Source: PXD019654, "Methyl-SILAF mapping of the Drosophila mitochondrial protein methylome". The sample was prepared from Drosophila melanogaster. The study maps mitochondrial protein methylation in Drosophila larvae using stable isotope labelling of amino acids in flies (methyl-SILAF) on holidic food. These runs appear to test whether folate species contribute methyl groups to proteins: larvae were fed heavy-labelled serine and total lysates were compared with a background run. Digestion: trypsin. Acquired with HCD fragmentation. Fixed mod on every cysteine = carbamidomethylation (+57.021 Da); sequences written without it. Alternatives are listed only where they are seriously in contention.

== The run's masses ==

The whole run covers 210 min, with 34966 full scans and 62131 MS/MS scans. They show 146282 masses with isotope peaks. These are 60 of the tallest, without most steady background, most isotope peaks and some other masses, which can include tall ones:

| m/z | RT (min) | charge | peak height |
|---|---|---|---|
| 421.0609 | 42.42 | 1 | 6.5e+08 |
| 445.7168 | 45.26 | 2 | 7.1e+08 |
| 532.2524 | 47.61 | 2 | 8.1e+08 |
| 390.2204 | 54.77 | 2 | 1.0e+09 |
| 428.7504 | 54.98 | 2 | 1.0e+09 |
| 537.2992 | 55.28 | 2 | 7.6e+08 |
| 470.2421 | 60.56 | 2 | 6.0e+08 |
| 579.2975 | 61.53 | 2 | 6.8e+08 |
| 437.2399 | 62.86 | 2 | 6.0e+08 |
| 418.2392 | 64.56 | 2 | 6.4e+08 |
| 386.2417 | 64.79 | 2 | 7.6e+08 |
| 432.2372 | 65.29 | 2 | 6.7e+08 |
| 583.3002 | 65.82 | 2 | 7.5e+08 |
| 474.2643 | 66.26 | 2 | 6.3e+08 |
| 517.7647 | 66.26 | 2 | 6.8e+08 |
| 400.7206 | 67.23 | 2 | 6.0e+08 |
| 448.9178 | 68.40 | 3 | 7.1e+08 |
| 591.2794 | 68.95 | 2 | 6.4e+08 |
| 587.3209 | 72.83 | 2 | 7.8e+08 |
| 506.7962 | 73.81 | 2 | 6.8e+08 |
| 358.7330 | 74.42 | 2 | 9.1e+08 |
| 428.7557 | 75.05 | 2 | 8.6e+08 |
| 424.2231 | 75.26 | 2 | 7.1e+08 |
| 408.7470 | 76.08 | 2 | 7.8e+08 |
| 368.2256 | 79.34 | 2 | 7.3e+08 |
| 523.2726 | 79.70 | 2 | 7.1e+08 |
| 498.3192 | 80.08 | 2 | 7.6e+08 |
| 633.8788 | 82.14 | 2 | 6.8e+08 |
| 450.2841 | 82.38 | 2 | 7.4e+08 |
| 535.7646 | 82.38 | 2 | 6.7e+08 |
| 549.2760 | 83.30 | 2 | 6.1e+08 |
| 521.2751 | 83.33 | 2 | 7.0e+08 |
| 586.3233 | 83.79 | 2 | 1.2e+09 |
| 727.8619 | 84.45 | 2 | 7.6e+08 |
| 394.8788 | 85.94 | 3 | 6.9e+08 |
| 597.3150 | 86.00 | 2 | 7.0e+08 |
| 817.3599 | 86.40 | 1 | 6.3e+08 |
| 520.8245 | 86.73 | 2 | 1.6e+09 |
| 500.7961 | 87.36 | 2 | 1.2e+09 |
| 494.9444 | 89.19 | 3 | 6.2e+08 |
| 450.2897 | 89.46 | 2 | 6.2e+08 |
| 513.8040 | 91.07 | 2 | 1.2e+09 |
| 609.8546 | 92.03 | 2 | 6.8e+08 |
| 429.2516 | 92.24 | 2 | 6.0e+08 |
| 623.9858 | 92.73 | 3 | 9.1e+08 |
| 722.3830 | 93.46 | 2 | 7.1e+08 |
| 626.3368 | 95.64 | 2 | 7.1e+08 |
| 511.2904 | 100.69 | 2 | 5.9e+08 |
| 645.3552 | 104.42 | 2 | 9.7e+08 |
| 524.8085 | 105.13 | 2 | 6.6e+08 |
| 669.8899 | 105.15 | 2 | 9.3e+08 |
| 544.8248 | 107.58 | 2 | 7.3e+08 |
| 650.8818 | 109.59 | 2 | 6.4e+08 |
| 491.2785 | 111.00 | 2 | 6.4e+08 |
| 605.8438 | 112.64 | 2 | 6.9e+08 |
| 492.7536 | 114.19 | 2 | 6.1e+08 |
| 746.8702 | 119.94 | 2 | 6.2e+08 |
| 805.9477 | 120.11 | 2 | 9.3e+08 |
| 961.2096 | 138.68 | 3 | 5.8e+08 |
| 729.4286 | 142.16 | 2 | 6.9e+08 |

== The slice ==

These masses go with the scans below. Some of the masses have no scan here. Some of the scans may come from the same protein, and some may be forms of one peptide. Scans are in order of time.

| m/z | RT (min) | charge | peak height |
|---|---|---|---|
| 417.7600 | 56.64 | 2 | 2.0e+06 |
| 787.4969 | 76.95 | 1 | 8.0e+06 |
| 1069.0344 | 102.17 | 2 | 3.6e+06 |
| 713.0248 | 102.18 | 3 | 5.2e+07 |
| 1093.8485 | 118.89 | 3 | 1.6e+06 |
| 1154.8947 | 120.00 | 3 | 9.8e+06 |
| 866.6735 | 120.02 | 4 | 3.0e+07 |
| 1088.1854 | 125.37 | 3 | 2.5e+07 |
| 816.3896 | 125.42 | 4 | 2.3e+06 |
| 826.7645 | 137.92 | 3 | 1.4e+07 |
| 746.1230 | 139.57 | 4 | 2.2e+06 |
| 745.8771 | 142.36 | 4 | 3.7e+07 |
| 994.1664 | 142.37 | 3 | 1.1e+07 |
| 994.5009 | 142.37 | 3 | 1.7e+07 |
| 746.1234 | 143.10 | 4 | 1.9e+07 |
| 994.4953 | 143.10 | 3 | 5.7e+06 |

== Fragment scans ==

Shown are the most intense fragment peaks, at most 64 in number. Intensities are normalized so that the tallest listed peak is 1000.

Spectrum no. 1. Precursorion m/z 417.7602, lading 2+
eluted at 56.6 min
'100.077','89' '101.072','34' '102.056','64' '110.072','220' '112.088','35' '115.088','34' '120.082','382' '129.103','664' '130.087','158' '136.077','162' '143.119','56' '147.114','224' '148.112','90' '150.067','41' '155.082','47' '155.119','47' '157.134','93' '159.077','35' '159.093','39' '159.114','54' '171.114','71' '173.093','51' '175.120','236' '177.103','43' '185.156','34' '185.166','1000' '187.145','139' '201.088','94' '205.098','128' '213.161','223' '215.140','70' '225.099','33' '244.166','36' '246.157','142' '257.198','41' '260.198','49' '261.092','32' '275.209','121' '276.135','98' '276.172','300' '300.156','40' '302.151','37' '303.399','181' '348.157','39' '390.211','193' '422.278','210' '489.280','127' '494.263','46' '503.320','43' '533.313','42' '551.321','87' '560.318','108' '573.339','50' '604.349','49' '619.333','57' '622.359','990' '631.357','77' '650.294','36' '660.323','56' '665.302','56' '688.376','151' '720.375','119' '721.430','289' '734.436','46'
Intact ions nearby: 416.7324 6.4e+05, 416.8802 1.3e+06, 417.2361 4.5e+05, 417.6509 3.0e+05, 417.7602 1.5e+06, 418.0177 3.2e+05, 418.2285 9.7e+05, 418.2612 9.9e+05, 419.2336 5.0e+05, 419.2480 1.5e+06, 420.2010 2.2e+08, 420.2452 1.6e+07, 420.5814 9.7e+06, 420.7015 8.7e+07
Candidate: LVAEFKK
Confidence: confident
Protein: Heat shock 70 kDa protein cognate 5 (Hsc70-5, P29845)
Marked peaks: 102.056 Imm-E | 120.082 Imm-F | 129.103 y1-H2O | 130.087 y1-NH3 | 143.119 int VA-CO | 147.114 y1 | 171.114 int VA | 173.093 int AE-CO | 185.166 a2 | 201.088 int AE | 213.161 b2 | 257.198 y2-H2O | 275.209 y2 | 276.172 int FK | 300.156 int VAE | 348.157 int AEF | 422.278 y3 | 533.313 y4-H2O | 551.321 y4 | 604.349 y5-H2O | 622.359 y5 | 721.430 y6

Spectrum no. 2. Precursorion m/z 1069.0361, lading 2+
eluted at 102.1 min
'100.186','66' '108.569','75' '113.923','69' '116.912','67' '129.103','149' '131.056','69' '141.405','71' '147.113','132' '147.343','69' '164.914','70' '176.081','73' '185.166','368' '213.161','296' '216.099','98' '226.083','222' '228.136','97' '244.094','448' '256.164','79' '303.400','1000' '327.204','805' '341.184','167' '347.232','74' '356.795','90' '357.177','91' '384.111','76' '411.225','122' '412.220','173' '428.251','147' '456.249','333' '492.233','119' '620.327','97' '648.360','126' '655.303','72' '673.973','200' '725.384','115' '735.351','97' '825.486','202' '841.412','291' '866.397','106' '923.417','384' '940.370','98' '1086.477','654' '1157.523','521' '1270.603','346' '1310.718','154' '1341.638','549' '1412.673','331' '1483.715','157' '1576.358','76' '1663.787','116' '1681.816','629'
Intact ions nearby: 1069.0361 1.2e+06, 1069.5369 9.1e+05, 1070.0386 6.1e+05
Candidate: VINEPTAAALAYGMDKTEDK
Confidence: confident
Protein: Heat shock 70 kDa protein cognate 5 (Hsc70-5, P29845)
Marked peaks: 129.103 y1-H2O | 147.113 y1 | 185.166 a2 | 213.161 b2 | 216.099 int NE-CO | 226.083 int NE-H2O | 228.136 int IN | 244.094 int NE | 256.164 int AAL | 327.204 b3 | 341.184 int PTAA | 357.177 int INE | 412.220 int PTAAA | 428.251 a4 | 456.249 b4 | 492.233 y4 | 620.327 y5 | 725.384 b7 | 735.351 y6 | 841.412 y16++ | 866.397 y7 | 923.417 y8 | 1086.477 y9 | 1157.523 y10 | 1270.603 y11 | 1341.638 y12 | 1412.673 y13 | 1483.715 y14 | 1681.816 y16

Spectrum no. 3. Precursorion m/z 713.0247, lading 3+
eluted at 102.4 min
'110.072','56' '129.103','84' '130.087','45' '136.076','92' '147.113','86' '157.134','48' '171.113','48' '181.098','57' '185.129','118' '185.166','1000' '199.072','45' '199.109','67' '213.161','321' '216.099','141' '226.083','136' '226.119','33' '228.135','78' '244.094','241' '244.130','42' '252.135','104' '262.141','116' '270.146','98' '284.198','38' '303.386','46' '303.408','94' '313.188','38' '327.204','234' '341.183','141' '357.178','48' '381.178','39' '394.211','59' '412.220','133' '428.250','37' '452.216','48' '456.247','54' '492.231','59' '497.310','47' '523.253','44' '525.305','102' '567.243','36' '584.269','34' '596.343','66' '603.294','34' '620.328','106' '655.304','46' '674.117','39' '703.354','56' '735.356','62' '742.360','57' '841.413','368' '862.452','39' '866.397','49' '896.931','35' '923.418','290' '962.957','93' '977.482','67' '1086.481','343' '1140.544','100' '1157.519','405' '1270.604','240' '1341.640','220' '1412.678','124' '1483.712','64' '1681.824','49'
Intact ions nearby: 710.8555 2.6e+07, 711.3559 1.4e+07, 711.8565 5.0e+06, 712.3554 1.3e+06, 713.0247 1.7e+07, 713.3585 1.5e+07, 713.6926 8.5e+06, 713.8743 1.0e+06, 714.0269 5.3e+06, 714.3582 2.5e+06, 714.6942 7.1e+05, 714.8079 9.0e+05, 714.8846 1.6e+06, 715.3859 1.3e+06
The same neutral mass as scan 2, in a different charge state and at about the same time. Recurring here: that scan's y9, y10, y11, y12, y13, y14, y16 and y16++.
Candidate: VINEPTAAALAYGMDKTEDK
Confidence: confident
Protein: Heat shock 70 kDa protein cognate 5 (Hsc70-5, P29845)
Marked peaks: 129.103 y1-H2O | 130.087 y1-NH3 | 136.076 Imm-Y | 147.113 y1 | 157.134 int AL-CO | 171.113 int PT-CO | 181.098 int PT-H2O | 185.129 int AL | 185.166 a2 | 199.109 int PT | 213.161 b2 | 216.099 int NE-CO | 226.083 int NE-H2O | 228.135 int IN | 244.094 int NE | 244.130 y2-H2O | 252.135 int PTA-H2O | 262.141 y2 | 270.146 int PTA | 327.204 b3 | 341.183 int PTAA | 357.178 int INE | 412.220 int PTAAA | 428.250 a4 | 456.247 b4 | 492.231 y4 | 525.305 int PTAAAL | 620.328 y5 | 735.356 y6 | 742.360 y14++ | 841.413 y16++ | 866.397 y7 | 896.931 y17-H2O++ | 923.418 y8 | 962.957 y18++ | 1086.481 y9 | 1157.519 y10 | 1270.604 y11 | 1341.640 y12 | 1412.678 y13 | 1483.712 y14 | 1681.824 y16

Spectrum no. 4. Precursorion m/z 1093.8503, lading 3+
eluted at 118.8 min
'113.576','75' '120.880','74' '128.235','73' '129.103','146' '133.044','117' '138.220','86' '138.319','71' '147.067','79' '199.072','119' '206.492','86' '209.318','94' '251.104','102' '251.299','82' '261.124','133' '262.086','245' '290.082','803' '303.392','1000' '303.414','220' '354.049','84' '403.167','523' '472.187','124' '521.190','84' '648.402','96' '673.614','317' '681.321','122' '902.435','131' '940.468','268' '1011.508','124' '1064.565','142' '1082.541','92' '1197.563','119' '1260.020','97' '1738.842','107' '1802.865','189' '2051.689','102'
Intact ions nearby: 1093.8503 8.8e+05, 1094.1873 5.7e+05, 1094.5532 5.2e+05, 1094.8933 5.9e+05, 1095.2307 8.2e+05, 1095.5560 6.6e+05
Candidate: CELSSSQQTDINLPYLTMDAAGPQHM[Oxidation]NLK via the M+1 peak
Confidence: probable
Protein: Heat shock 70 kDa protein cognate 5 (Hsc70-5, P29845)
Marked peaks: 129.103 y1-H2O | 133.044 a1 | 261.124 int PY | 262.086 a2 | 290.082 b2 | 403.167 b3 | 472.187 b4-H2O | 940.468 y8 | 1011.508 y9 | 1082.541 y10 | 1197.563 y11 | 1802.865 y16

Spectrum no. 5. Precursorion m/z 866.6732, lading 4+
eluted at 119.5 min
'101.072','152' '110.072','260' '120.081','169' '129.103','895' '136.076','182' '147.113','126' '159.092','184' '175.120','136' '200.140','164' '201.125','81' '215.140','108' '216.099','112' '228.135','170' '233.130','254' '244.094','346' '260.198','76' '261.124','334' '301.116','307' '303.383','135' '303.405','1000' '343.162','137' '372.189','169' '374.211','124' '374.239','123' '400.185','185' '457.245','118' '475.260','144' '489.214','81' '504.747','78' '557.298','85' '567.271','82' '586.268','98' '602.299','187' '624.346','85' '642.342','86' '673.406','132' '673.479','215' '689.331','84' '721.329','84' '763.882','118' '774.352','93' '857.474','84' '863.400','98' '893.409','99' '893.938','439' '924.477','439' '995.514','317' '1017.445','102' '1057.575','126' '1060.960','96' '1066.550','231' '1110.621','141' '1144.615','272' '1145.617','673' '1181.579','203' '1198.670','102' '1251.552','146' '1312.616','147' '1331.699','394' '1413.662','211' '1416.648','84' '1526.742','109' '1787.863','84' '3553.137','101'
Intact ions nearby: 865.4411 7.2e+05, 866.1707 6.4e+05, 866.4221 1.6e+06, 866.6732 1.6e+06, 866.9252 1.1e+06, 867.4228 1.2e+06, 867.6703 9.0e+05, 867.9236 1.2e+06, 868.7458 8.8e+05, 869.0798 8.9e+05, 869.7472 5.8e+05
Candidate: AKCELSSSQQTDINLPYLTMDAAGPQHMNLK via the M+2 peak
Confidence: probable
Not ruled out: AKCELSSSQQTDIN[Deamidated]LPYLTMDAAGPQHMNLK via the M+1 peak - unlikely
Either deamidation, or the instrument picked a heavier isotope.
Protein: Heat shock 70 kDa protein cognate 5 (Hsc70-5, P29845)
Marked peaks, taking the likeliest candidate: 101.072 Imm-Q | 110.072 Imm-H | 129.103 y1-H2O | 136.076 Imm-Y | 147.113 y1 | 200.140 b2 | 260.198 y2 | 343.162 int DIN | 374.211 int LPY | 374.239 y3 | 475.260 int PYLT | 489.214 b4 | 602.299 b5 | 642.342 y5 | 689.331 b6 | 721.329 int PYLTMD | 763.882 y14++ | 863.400 b8 | 893.938 y16++ | 924.477 y8 | 995.514 y9 | 1066.550 y10 | 1181.579 y11 | 1312.616 y12 | 1413.662 y13 | 1526.742 y14

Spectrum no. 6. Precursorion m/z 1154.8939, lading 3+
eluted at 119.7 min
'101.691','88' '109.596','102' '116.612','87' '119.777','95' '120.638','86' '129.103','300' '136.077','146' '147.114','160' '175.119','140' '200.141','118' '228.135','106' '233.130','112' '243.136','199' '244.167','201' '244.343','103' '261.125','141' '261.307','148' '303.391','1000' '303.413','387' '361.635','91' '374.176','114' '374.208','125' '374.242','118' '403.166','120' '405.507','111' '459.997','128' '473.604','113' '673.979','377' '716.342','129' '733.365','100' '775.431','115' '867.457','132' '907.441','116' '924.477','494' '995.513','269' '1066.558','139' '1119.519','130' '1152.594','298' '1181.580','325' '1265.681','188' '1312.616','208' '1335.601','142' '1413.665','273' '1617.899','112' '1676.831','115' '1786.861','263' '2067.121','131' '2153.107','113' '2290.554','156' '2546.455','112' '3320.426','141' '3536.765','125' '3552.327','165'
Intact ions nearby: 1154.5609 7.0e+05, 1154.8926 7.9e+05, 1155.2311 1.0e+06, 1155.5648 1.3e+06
Candidate: AKCELSSSQQTDINLPYLTMDAAGPQHMNLK via the M+1 peak
Confidence: probable
Not ruled out: AKCELSSSQQTDIN[Deamidated]LPYLTMDAAGPQHMNLK - unlikely
Either deamidation, or the instrument picked a heavier isotope.
Protein: Heat shock 70 kDa protein cognate 5 (Hsc70-5, P29845)
Marked peaks, taking the likeliest candidate: 129.103 y1-H2O | 136.077 Imm-Y | 147.114 y1 | 200.141 b2 | 374.208 int LPY | 374.242 y3 | 403.166 int CEL | 867.457 y7 | 907.441 y8-NH3 | 924.477 y8 | 995.513 y9 | 1066.558 y10 | 1119.519 b10 | 1181.580 y11 | 1312.616 y12 | 1335.601 b12 | 1413.665 y13 | 1786.861 y16

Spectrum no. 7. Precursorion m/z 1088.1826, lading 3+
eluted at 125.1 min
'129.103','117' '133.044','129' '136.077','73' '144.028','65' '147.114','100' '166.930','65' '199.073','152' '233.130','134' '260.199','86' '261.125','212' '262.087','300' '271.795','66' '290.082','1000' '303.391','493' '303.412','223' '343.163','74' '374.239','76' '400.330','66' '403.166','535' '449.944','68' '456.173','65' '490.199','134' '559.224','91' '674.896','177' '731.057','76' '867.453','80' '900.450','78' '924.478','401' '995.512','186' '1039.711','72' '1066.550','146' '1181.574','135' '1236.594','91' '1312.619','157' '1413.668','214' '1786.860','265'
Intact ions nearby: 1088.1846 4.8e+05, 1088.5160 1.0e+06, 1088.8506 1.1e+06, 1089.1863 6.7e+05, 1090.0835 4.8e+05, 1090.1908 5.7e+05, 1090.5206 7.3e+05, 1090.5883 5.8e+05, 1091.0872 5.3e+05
Candidate: CELSSSQQTDINLPYLTMDAAGPQHMNLK
Confidence: confident
Protein: Heat shock 70 kDa protein cognate 5 (Hsc70-5, P29845)
Marked peaks: 129.103 y1-H2O | 133.044 a1 | 136.077 Imm-Y | 147.114 y1 | 233.130 int PY-CO | 260.199 y2 | 261.125 int PY | 262.087 a2 | 290.082 b2 | 343.163 int DIN | 374.239 y3 | 403.166 b3 | 490.199 b4 | 559.224 b5-H2O | 867.453 y7 | 924.478 y8 | 995.512 y9 | 1066.550 y10 | 1181.574 y11 | 1312.619 y12 | 1413.668 y13 | 1786.860 y16

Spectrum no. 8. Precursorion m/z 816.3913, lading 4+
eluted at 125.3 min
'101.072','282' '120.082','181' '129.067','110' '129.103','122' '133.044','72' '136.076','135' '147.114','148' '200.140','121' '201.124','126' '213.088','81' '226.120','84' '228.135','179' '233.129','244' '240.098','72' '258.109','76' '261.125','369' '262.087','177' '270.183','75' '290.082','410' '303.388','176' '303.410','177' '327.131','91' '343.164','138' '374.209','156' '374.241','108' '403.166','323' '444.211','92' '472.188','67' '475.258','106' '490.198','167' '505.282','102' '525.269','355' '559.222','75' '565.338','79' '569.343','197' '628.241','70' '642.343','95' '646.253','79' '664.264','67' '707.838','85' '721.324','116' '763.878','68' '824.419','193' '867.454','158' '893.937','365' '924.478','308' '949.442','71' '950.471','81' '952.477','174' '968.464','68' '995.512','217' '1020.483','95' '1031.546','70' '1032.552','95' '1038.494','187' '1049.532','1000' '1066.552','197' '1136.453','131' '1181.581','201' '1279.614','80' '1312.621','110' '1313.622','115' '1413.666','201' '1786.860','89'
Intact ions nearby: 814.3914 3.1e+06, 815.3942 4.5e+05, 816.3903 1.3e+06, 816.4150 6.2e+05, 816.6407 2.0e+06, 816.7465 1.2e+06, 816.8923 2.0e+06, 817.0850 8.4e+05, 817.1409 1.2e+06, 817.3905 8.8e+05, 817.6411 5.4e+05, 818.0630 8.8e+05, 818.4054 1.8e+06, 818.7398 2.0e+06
Same neutral mass as scan 7, in a different charge state and at about the same time. Shared peaks include scan 7's y7, y8, y9, y10, y11, y12, y13 and y16.
Candidate: CELSSSQQTDINLPYLTMDAAGPQHMNLK
Confidence: confident
Protein: Heat shock 70 kDa protein cognate 5 (Hsc70-5, P29845)
Marked peaks: 101.072 Imm-Q | 129.067 int AG | 129.103 y1-H2O | 133.044 a1 | 136.076 Imm-Y | 147.114 y1 | 200.140 int IN-CO | 201.124 int LS | 226.120 int PQ | 228.135 int IN | 233.129 int PY-CO | 258.109 int DAA | 261.125 int PY | 262.087 a2 | 290.082 b2 | 343.164 int DIN | 374.209 int LPY | 374.241 y3 | 403.166 b3 | 444.211 int TDIN | 472.188 b4-H2O | 475.258 int PYLT | 490.198 b4 | 505.282 y4 | 525.269 y10-NH3++ | 559.222 b5-H2O | 642.343 y5 | 646.253 b6-H2O | 664.264 b6 | 721.324 int PYLTMD | 763.878 y14++ | 867.454 y7 | 893.937 y16++ | 924.478 y8 | 950.471 y17++ | 995.512 y9 | 1049.532 y10-NH3 | 1066.552 y10 | 1136.453 b10 | 1181.581 y11 | 1312.621 y12 | 1313.622 y12 isotope | 1413.666 y13 | 1786.860 y16

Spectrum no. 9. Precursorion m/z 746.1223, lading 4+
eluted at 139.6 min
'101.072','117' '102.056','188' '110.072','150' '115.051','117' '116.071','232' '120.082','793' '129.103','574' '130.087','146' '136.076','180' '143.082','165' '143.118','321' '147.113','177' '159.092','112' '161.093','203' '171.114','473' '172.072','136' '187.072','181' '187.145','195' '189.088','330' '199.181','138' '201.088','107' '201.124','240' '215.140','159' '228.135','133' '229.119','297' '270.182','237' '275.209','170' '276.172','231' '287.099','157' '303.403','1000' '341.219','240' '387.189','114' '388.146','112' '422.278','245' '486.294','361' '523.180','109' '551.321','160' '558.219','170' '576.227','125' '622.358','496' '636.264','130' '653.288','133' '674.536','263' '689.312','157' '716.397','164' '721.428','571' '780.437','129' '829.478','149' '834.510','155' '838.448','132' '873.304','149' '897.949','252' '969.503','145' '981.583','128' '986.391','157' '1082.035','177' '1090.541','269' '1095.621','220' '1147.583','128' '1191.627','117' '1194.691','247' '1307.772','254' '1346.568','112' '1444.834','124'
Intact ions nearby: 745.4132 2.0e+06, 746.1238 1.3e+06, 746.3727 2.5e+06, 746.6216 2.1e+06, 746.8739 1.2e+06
Relative to scan 1, this peptide measures about 2146.95 Da heavier. The peaks in common include scan 1's y1, y2, y3, y4, y5 and y6.
Candidate: STNGDTLLGGEDFDN[Deamidated]HIVNFLVAEFKK
Confidence: probable
Protein: Heat shock 70 kDa protein cognate 5 (Hsc70-5, P29845)
Marked peaks: 102.056 Imm-E | 110.072 Imm-H | 120.082 Imm-F | 129.103 y1-H2O | 130.087 y1-NH3 | 147.113 y1 | 161.093 a2 | 189.088 b2 | 228.135 int LGG | 275.209 y2 | 287.099 int NGD | 341.219 int LLGG | 387.189 int GDTL | 388.146 int TNGD | 422.278 y3 | 551.321 y4 | 558.219 b6-H2O | 576.227 b6 | 622.358 y5 | 689.312 b7 | 721.428 y6 | 780.437 y13++ | 834.510 y7 | 981.583 y8 | 1082.035 y19-NH3++ | 1090.541 y19++ | 1095.621 y9 | 1194.691 y10 | 1307.772 y11 | 1444.834 y12

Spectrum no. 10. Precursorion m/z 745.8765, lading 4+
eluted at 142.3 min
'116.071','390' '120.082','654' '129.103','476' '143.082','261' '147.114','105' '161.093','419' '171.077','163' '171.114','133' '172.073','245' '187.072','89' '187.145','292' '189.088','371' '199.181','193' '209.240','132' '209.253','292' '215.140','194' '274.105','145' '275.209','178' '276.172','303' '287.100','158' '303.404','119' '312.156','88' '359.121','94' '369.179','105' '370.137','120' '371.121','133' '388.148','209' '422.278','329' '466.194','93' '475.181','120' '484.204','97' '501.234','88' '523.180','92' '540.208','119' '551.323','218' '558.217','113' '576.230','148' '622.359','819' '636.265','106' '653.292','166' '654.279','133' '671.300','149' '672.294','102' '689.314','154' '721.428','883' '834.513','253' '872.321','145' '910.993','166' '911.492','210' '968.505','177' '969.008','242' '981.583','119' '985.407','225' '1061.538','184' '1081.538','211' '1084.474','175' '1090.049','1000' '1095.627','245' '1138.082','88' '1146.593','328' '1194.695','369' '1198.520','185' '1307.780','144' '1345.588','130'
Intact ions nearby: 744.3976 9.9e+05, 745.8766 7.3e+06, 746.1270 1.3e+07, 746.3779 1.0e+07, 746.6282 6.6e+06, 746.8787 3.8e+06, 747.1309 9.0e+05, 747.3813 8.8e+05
Compared with scan 9, this peptide measures about 0.98 Da lighter. Shared peaks include scan 9's y4, y5, y6, y7, y8, y9, y10 and y11. Moved by the same mass, divided by the ion's charge: that scan's y19++ to 1090.049.
Candidate: STNGDTLLGGEDFDNHIVNFLVAEFKK
Confidence: confident
Protein: Heat shock 70 kDa protein cognate 5 (Hsc70-5, P29845)
Marked peaks: 120.082 Imm-F | 129.103 y1-H2O | 147.114 y1 | 161.093 a2 | 171.077 b2-H2O | 171.114 int LG | 172.073 int NG | 187.072 int GE | 187.145 int TL-CO | 189.088 b2 | 215.140 int TL | 274.105 int GDT | 275.209 y2 | 276.172 int FK | 287.100 int NGD | 359.121 int GGED | 388.148 int TNGD | 422.278 y3 | 475.181 b5 | 551.323 y4 | 558.217 b6-H2O | 576.230 b6 | 622.359 y5 | 671.300 b7-H2O | 689.314 b7 | 721.428 y6 | 834.513 y7 | 910.993 y15++ | 911.492 y15++ isotope | 968.505 y16++ | 969.008 y16++ isotope | 981.583 y8 | 1061.538 y18++ | 1081.538 y19-NH3++ | 1090.049 y19++ | 1095.627 y9 | 1138.082 y20-NH3++ | 1146.593 y20++ | 1194.695 y10 | 1307.780 y11

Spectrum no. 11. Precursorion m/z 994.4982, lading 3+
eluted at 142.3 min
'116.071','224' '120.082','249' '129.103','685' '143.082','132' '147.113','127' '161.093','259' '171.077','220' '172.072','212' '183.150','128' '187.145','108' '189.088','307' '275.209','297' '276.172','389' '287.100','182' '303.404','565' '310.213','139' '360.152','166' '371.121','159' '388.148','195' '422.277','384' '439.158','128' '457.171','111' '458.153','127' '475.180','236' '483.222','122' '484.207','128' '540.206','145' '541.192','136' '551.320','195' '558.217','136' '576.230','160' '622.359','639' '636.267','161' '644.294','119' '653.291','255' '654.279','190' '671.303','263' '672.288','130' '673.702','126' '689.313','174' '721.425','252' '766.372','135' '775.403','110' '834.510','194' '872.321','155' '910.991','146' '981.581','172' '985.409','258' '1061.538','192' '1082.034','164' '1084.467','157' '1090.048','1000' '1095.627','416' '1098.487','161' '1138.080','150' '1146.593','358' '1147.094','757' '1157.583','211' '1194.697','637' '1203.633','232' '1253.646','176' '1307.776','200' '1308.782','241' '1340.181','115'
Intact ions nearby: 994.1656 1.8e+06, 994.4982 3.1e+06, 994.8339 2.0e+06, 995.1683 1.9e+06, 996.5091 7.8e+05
Candidate: STNGDTLLGGEDFDNHIVNFLVAEFKK via the M+1 peak
Confidence: confident
Protein: Heat shock 70 kDa protein cognate 5 (Hsc70-5, P29845)
Marked peaks: 120.082 Imm-F | 129.103 y1-H2O | 147.113 y1 | 161.093 a2 | 171.077 b2-H2O | 172.072 int NG | 189.088 b2 | 275.209 y2 | 276.172 int FK | 287.100 int NGD | 360.152 b4 | 388.148 int TNGD | 422.277 y3 | 457.171 b5-H2O | 458.153 b5-NH3 | 475.180 b5 | 551.320 y4 | 558.217 b6-H2O | 576.230 b6 | 622.359 y5 | 671.303 b7-H2O | 672.288 b7-NH3 | 689.313 b7 | 721.425 y6 | 834.510 y7 | 910.991 y15++ | 981.581 y8 | 1061.538 y18++ | 1090.048 y19++ | 1095.627 y9 | 1138.080 y20-NH3++ | 1146.593 y20++ | 1147.094 y20++ isotope | 1194.697 y10 | 1253.646 y22++ | 1307.776 y11 | 1308.782 y11 isotope

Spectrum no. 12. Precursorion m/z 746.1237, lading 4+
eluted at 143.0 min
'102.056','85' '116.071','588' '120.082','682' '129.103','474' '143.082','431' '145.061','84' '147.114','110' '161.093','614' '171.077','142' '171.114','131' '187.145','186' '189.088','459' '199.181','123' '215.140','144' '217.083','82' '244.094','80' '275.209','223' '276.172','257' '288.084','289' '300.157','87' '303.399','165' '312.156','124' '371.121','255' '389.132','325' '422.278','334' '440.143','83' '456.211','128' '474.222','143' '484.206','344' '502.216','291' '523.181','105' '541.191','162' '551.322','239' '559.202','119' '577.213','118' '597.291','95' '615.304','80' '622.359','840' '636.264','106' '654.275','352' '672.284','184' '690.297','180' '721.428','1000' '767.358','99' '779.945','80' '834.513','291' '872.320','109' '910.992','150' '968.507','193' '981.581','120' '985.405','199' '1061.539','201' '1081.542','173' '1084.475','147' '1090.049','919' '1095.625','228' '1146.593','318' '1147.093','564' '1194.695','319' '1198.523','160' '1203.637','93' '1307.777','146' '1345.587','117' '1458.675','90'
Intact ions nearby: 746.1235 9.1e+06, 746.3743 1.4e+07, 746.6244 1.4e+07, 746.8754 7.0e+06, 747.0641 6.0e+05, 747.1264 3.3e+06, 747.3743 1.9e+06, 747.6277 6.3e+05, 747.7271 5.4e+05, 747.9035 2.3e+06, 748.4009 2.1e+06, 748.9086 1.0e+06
The same precursor as scan 9, but 3 min later. A modification may sit on another residue here, which would move the fragments between the two sites. The peaks in common include scan 9's y4, y5, y6, y7, y8, y9, y10 and y11.
Candidate: STN[Deamidated]GDTLLGGEDFDNHIVNFLVAEFKK
Confidence: probable
Protein: Heat shock 70 kDa protein cognate 5 (Hsc70-5, P29845)
Marked peaks: 102.056 Imm-E | 120.082 Imm-F | 129.103 y1-H2O | 147.114 y1 | 161.093 a2 | 171.077 b2-H2O | 171.114 int LG | 187.145 int TL-CO | 189.088 b2 | 215.140 int TL | 217.083 int TN[Deamidated] | 244.094 int GGE | 275.209 y2 | 276.172 int FK | 288.084 int N[Deamidated]GD | 300.157 int VAE | 389.132 int TN[Deamidated]GD | 422.278 y3 | 551.322 y4 | 559.202 b6-H2O | 577.213 b6 | 622.359 y5 | 672.284 b7-H2O | 690.297 b7 | 721.428 y6 | 779.945 y13++ | 834.513 y7 | 910.992 y15++ | 968.507 y16++ | 981.581 y8 | 1061.539 y18++ | 1081.542 y19-NH3++ | 1090.049 y19++ | 1095.625 y9 | 1146.593 y20++ | 1147.093 y20++ isotope | 1194.695 y10 | 1307.777 y11

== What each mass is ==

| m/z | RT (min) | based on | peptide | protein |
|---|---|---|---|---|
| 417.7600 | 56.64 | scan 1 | LVAEFKK | Hsc70-5 |
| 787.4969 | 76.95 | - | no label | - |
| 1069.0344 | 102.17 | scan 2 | VINEPTAAALAYGMDKTEDK | Hsc70-5 |
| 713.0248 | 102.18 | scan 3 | VINEPTAAALAYGMDKTEDK | Hsc70-5 |
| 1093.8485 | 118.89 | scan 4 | CELSSSQQTDINLPYLTMDAAGPQHM[Oxidation]NLK via the M+1 peak | Hsc70-5 |
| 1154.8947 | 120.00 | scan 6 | AKCELSSSQQTDINLPYLTMDAAGPQHMNLK via the M+1 peak | Hsc70-5 |
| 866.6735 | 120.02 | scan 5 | AKCELSSSQQTDINLPYLTMDAAGPQHMNLK via the M+2 peak | Hsc70-5 |
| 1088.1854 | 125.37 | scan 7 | CELSSSQQTDINLPYLTMDAAGPQHMNLK | Hsc70-5 |
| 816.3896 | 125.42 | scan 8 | CELSSSQQTDINLPYLTMDAAGPQHMNLK | Hsc70-5 |
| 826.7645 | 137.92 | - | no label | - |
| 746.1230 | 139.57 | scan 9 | STNGDTLLGGEDFDN[Deamidated]HIVNFLVAEFKK | Hsc70-5 |
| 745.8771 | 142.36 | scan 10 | STNGDTLLGGEDFDNHIVNFLVAEFKK | Hsc70-5 |
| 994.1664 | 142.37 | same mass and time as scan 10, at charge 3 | STNGDTLLGGEDFDNHIVNFLVAEFKK | Hsc70-5 |
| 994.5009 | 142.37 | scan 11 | STNGDTLLGGEDFDNHIVNFLVAEFKK via the M+1 peak | Hsc70-5 |
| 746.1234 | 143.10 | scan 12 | STN[Deamidated]GDTLLGGEDFDNHIVNFLVAEFKK | Hsc70-5 |
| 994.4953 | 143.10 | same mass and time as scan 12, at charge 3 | STN[Deamidated]GDTLLGGEDFDNHIVNFLVAEFKK | Hsc70-5 |

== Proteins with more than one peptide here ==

- Scans 1, 2, 3, 4, 5, 6, 7, 8, 9, 10, 11 and 12: 5 peptides of Heat shock 70 kDa protein cognate 5 (Hsc70-5, P29845). These scans cover residues 219-238, 266-292 and 315-345 of its 686 residues.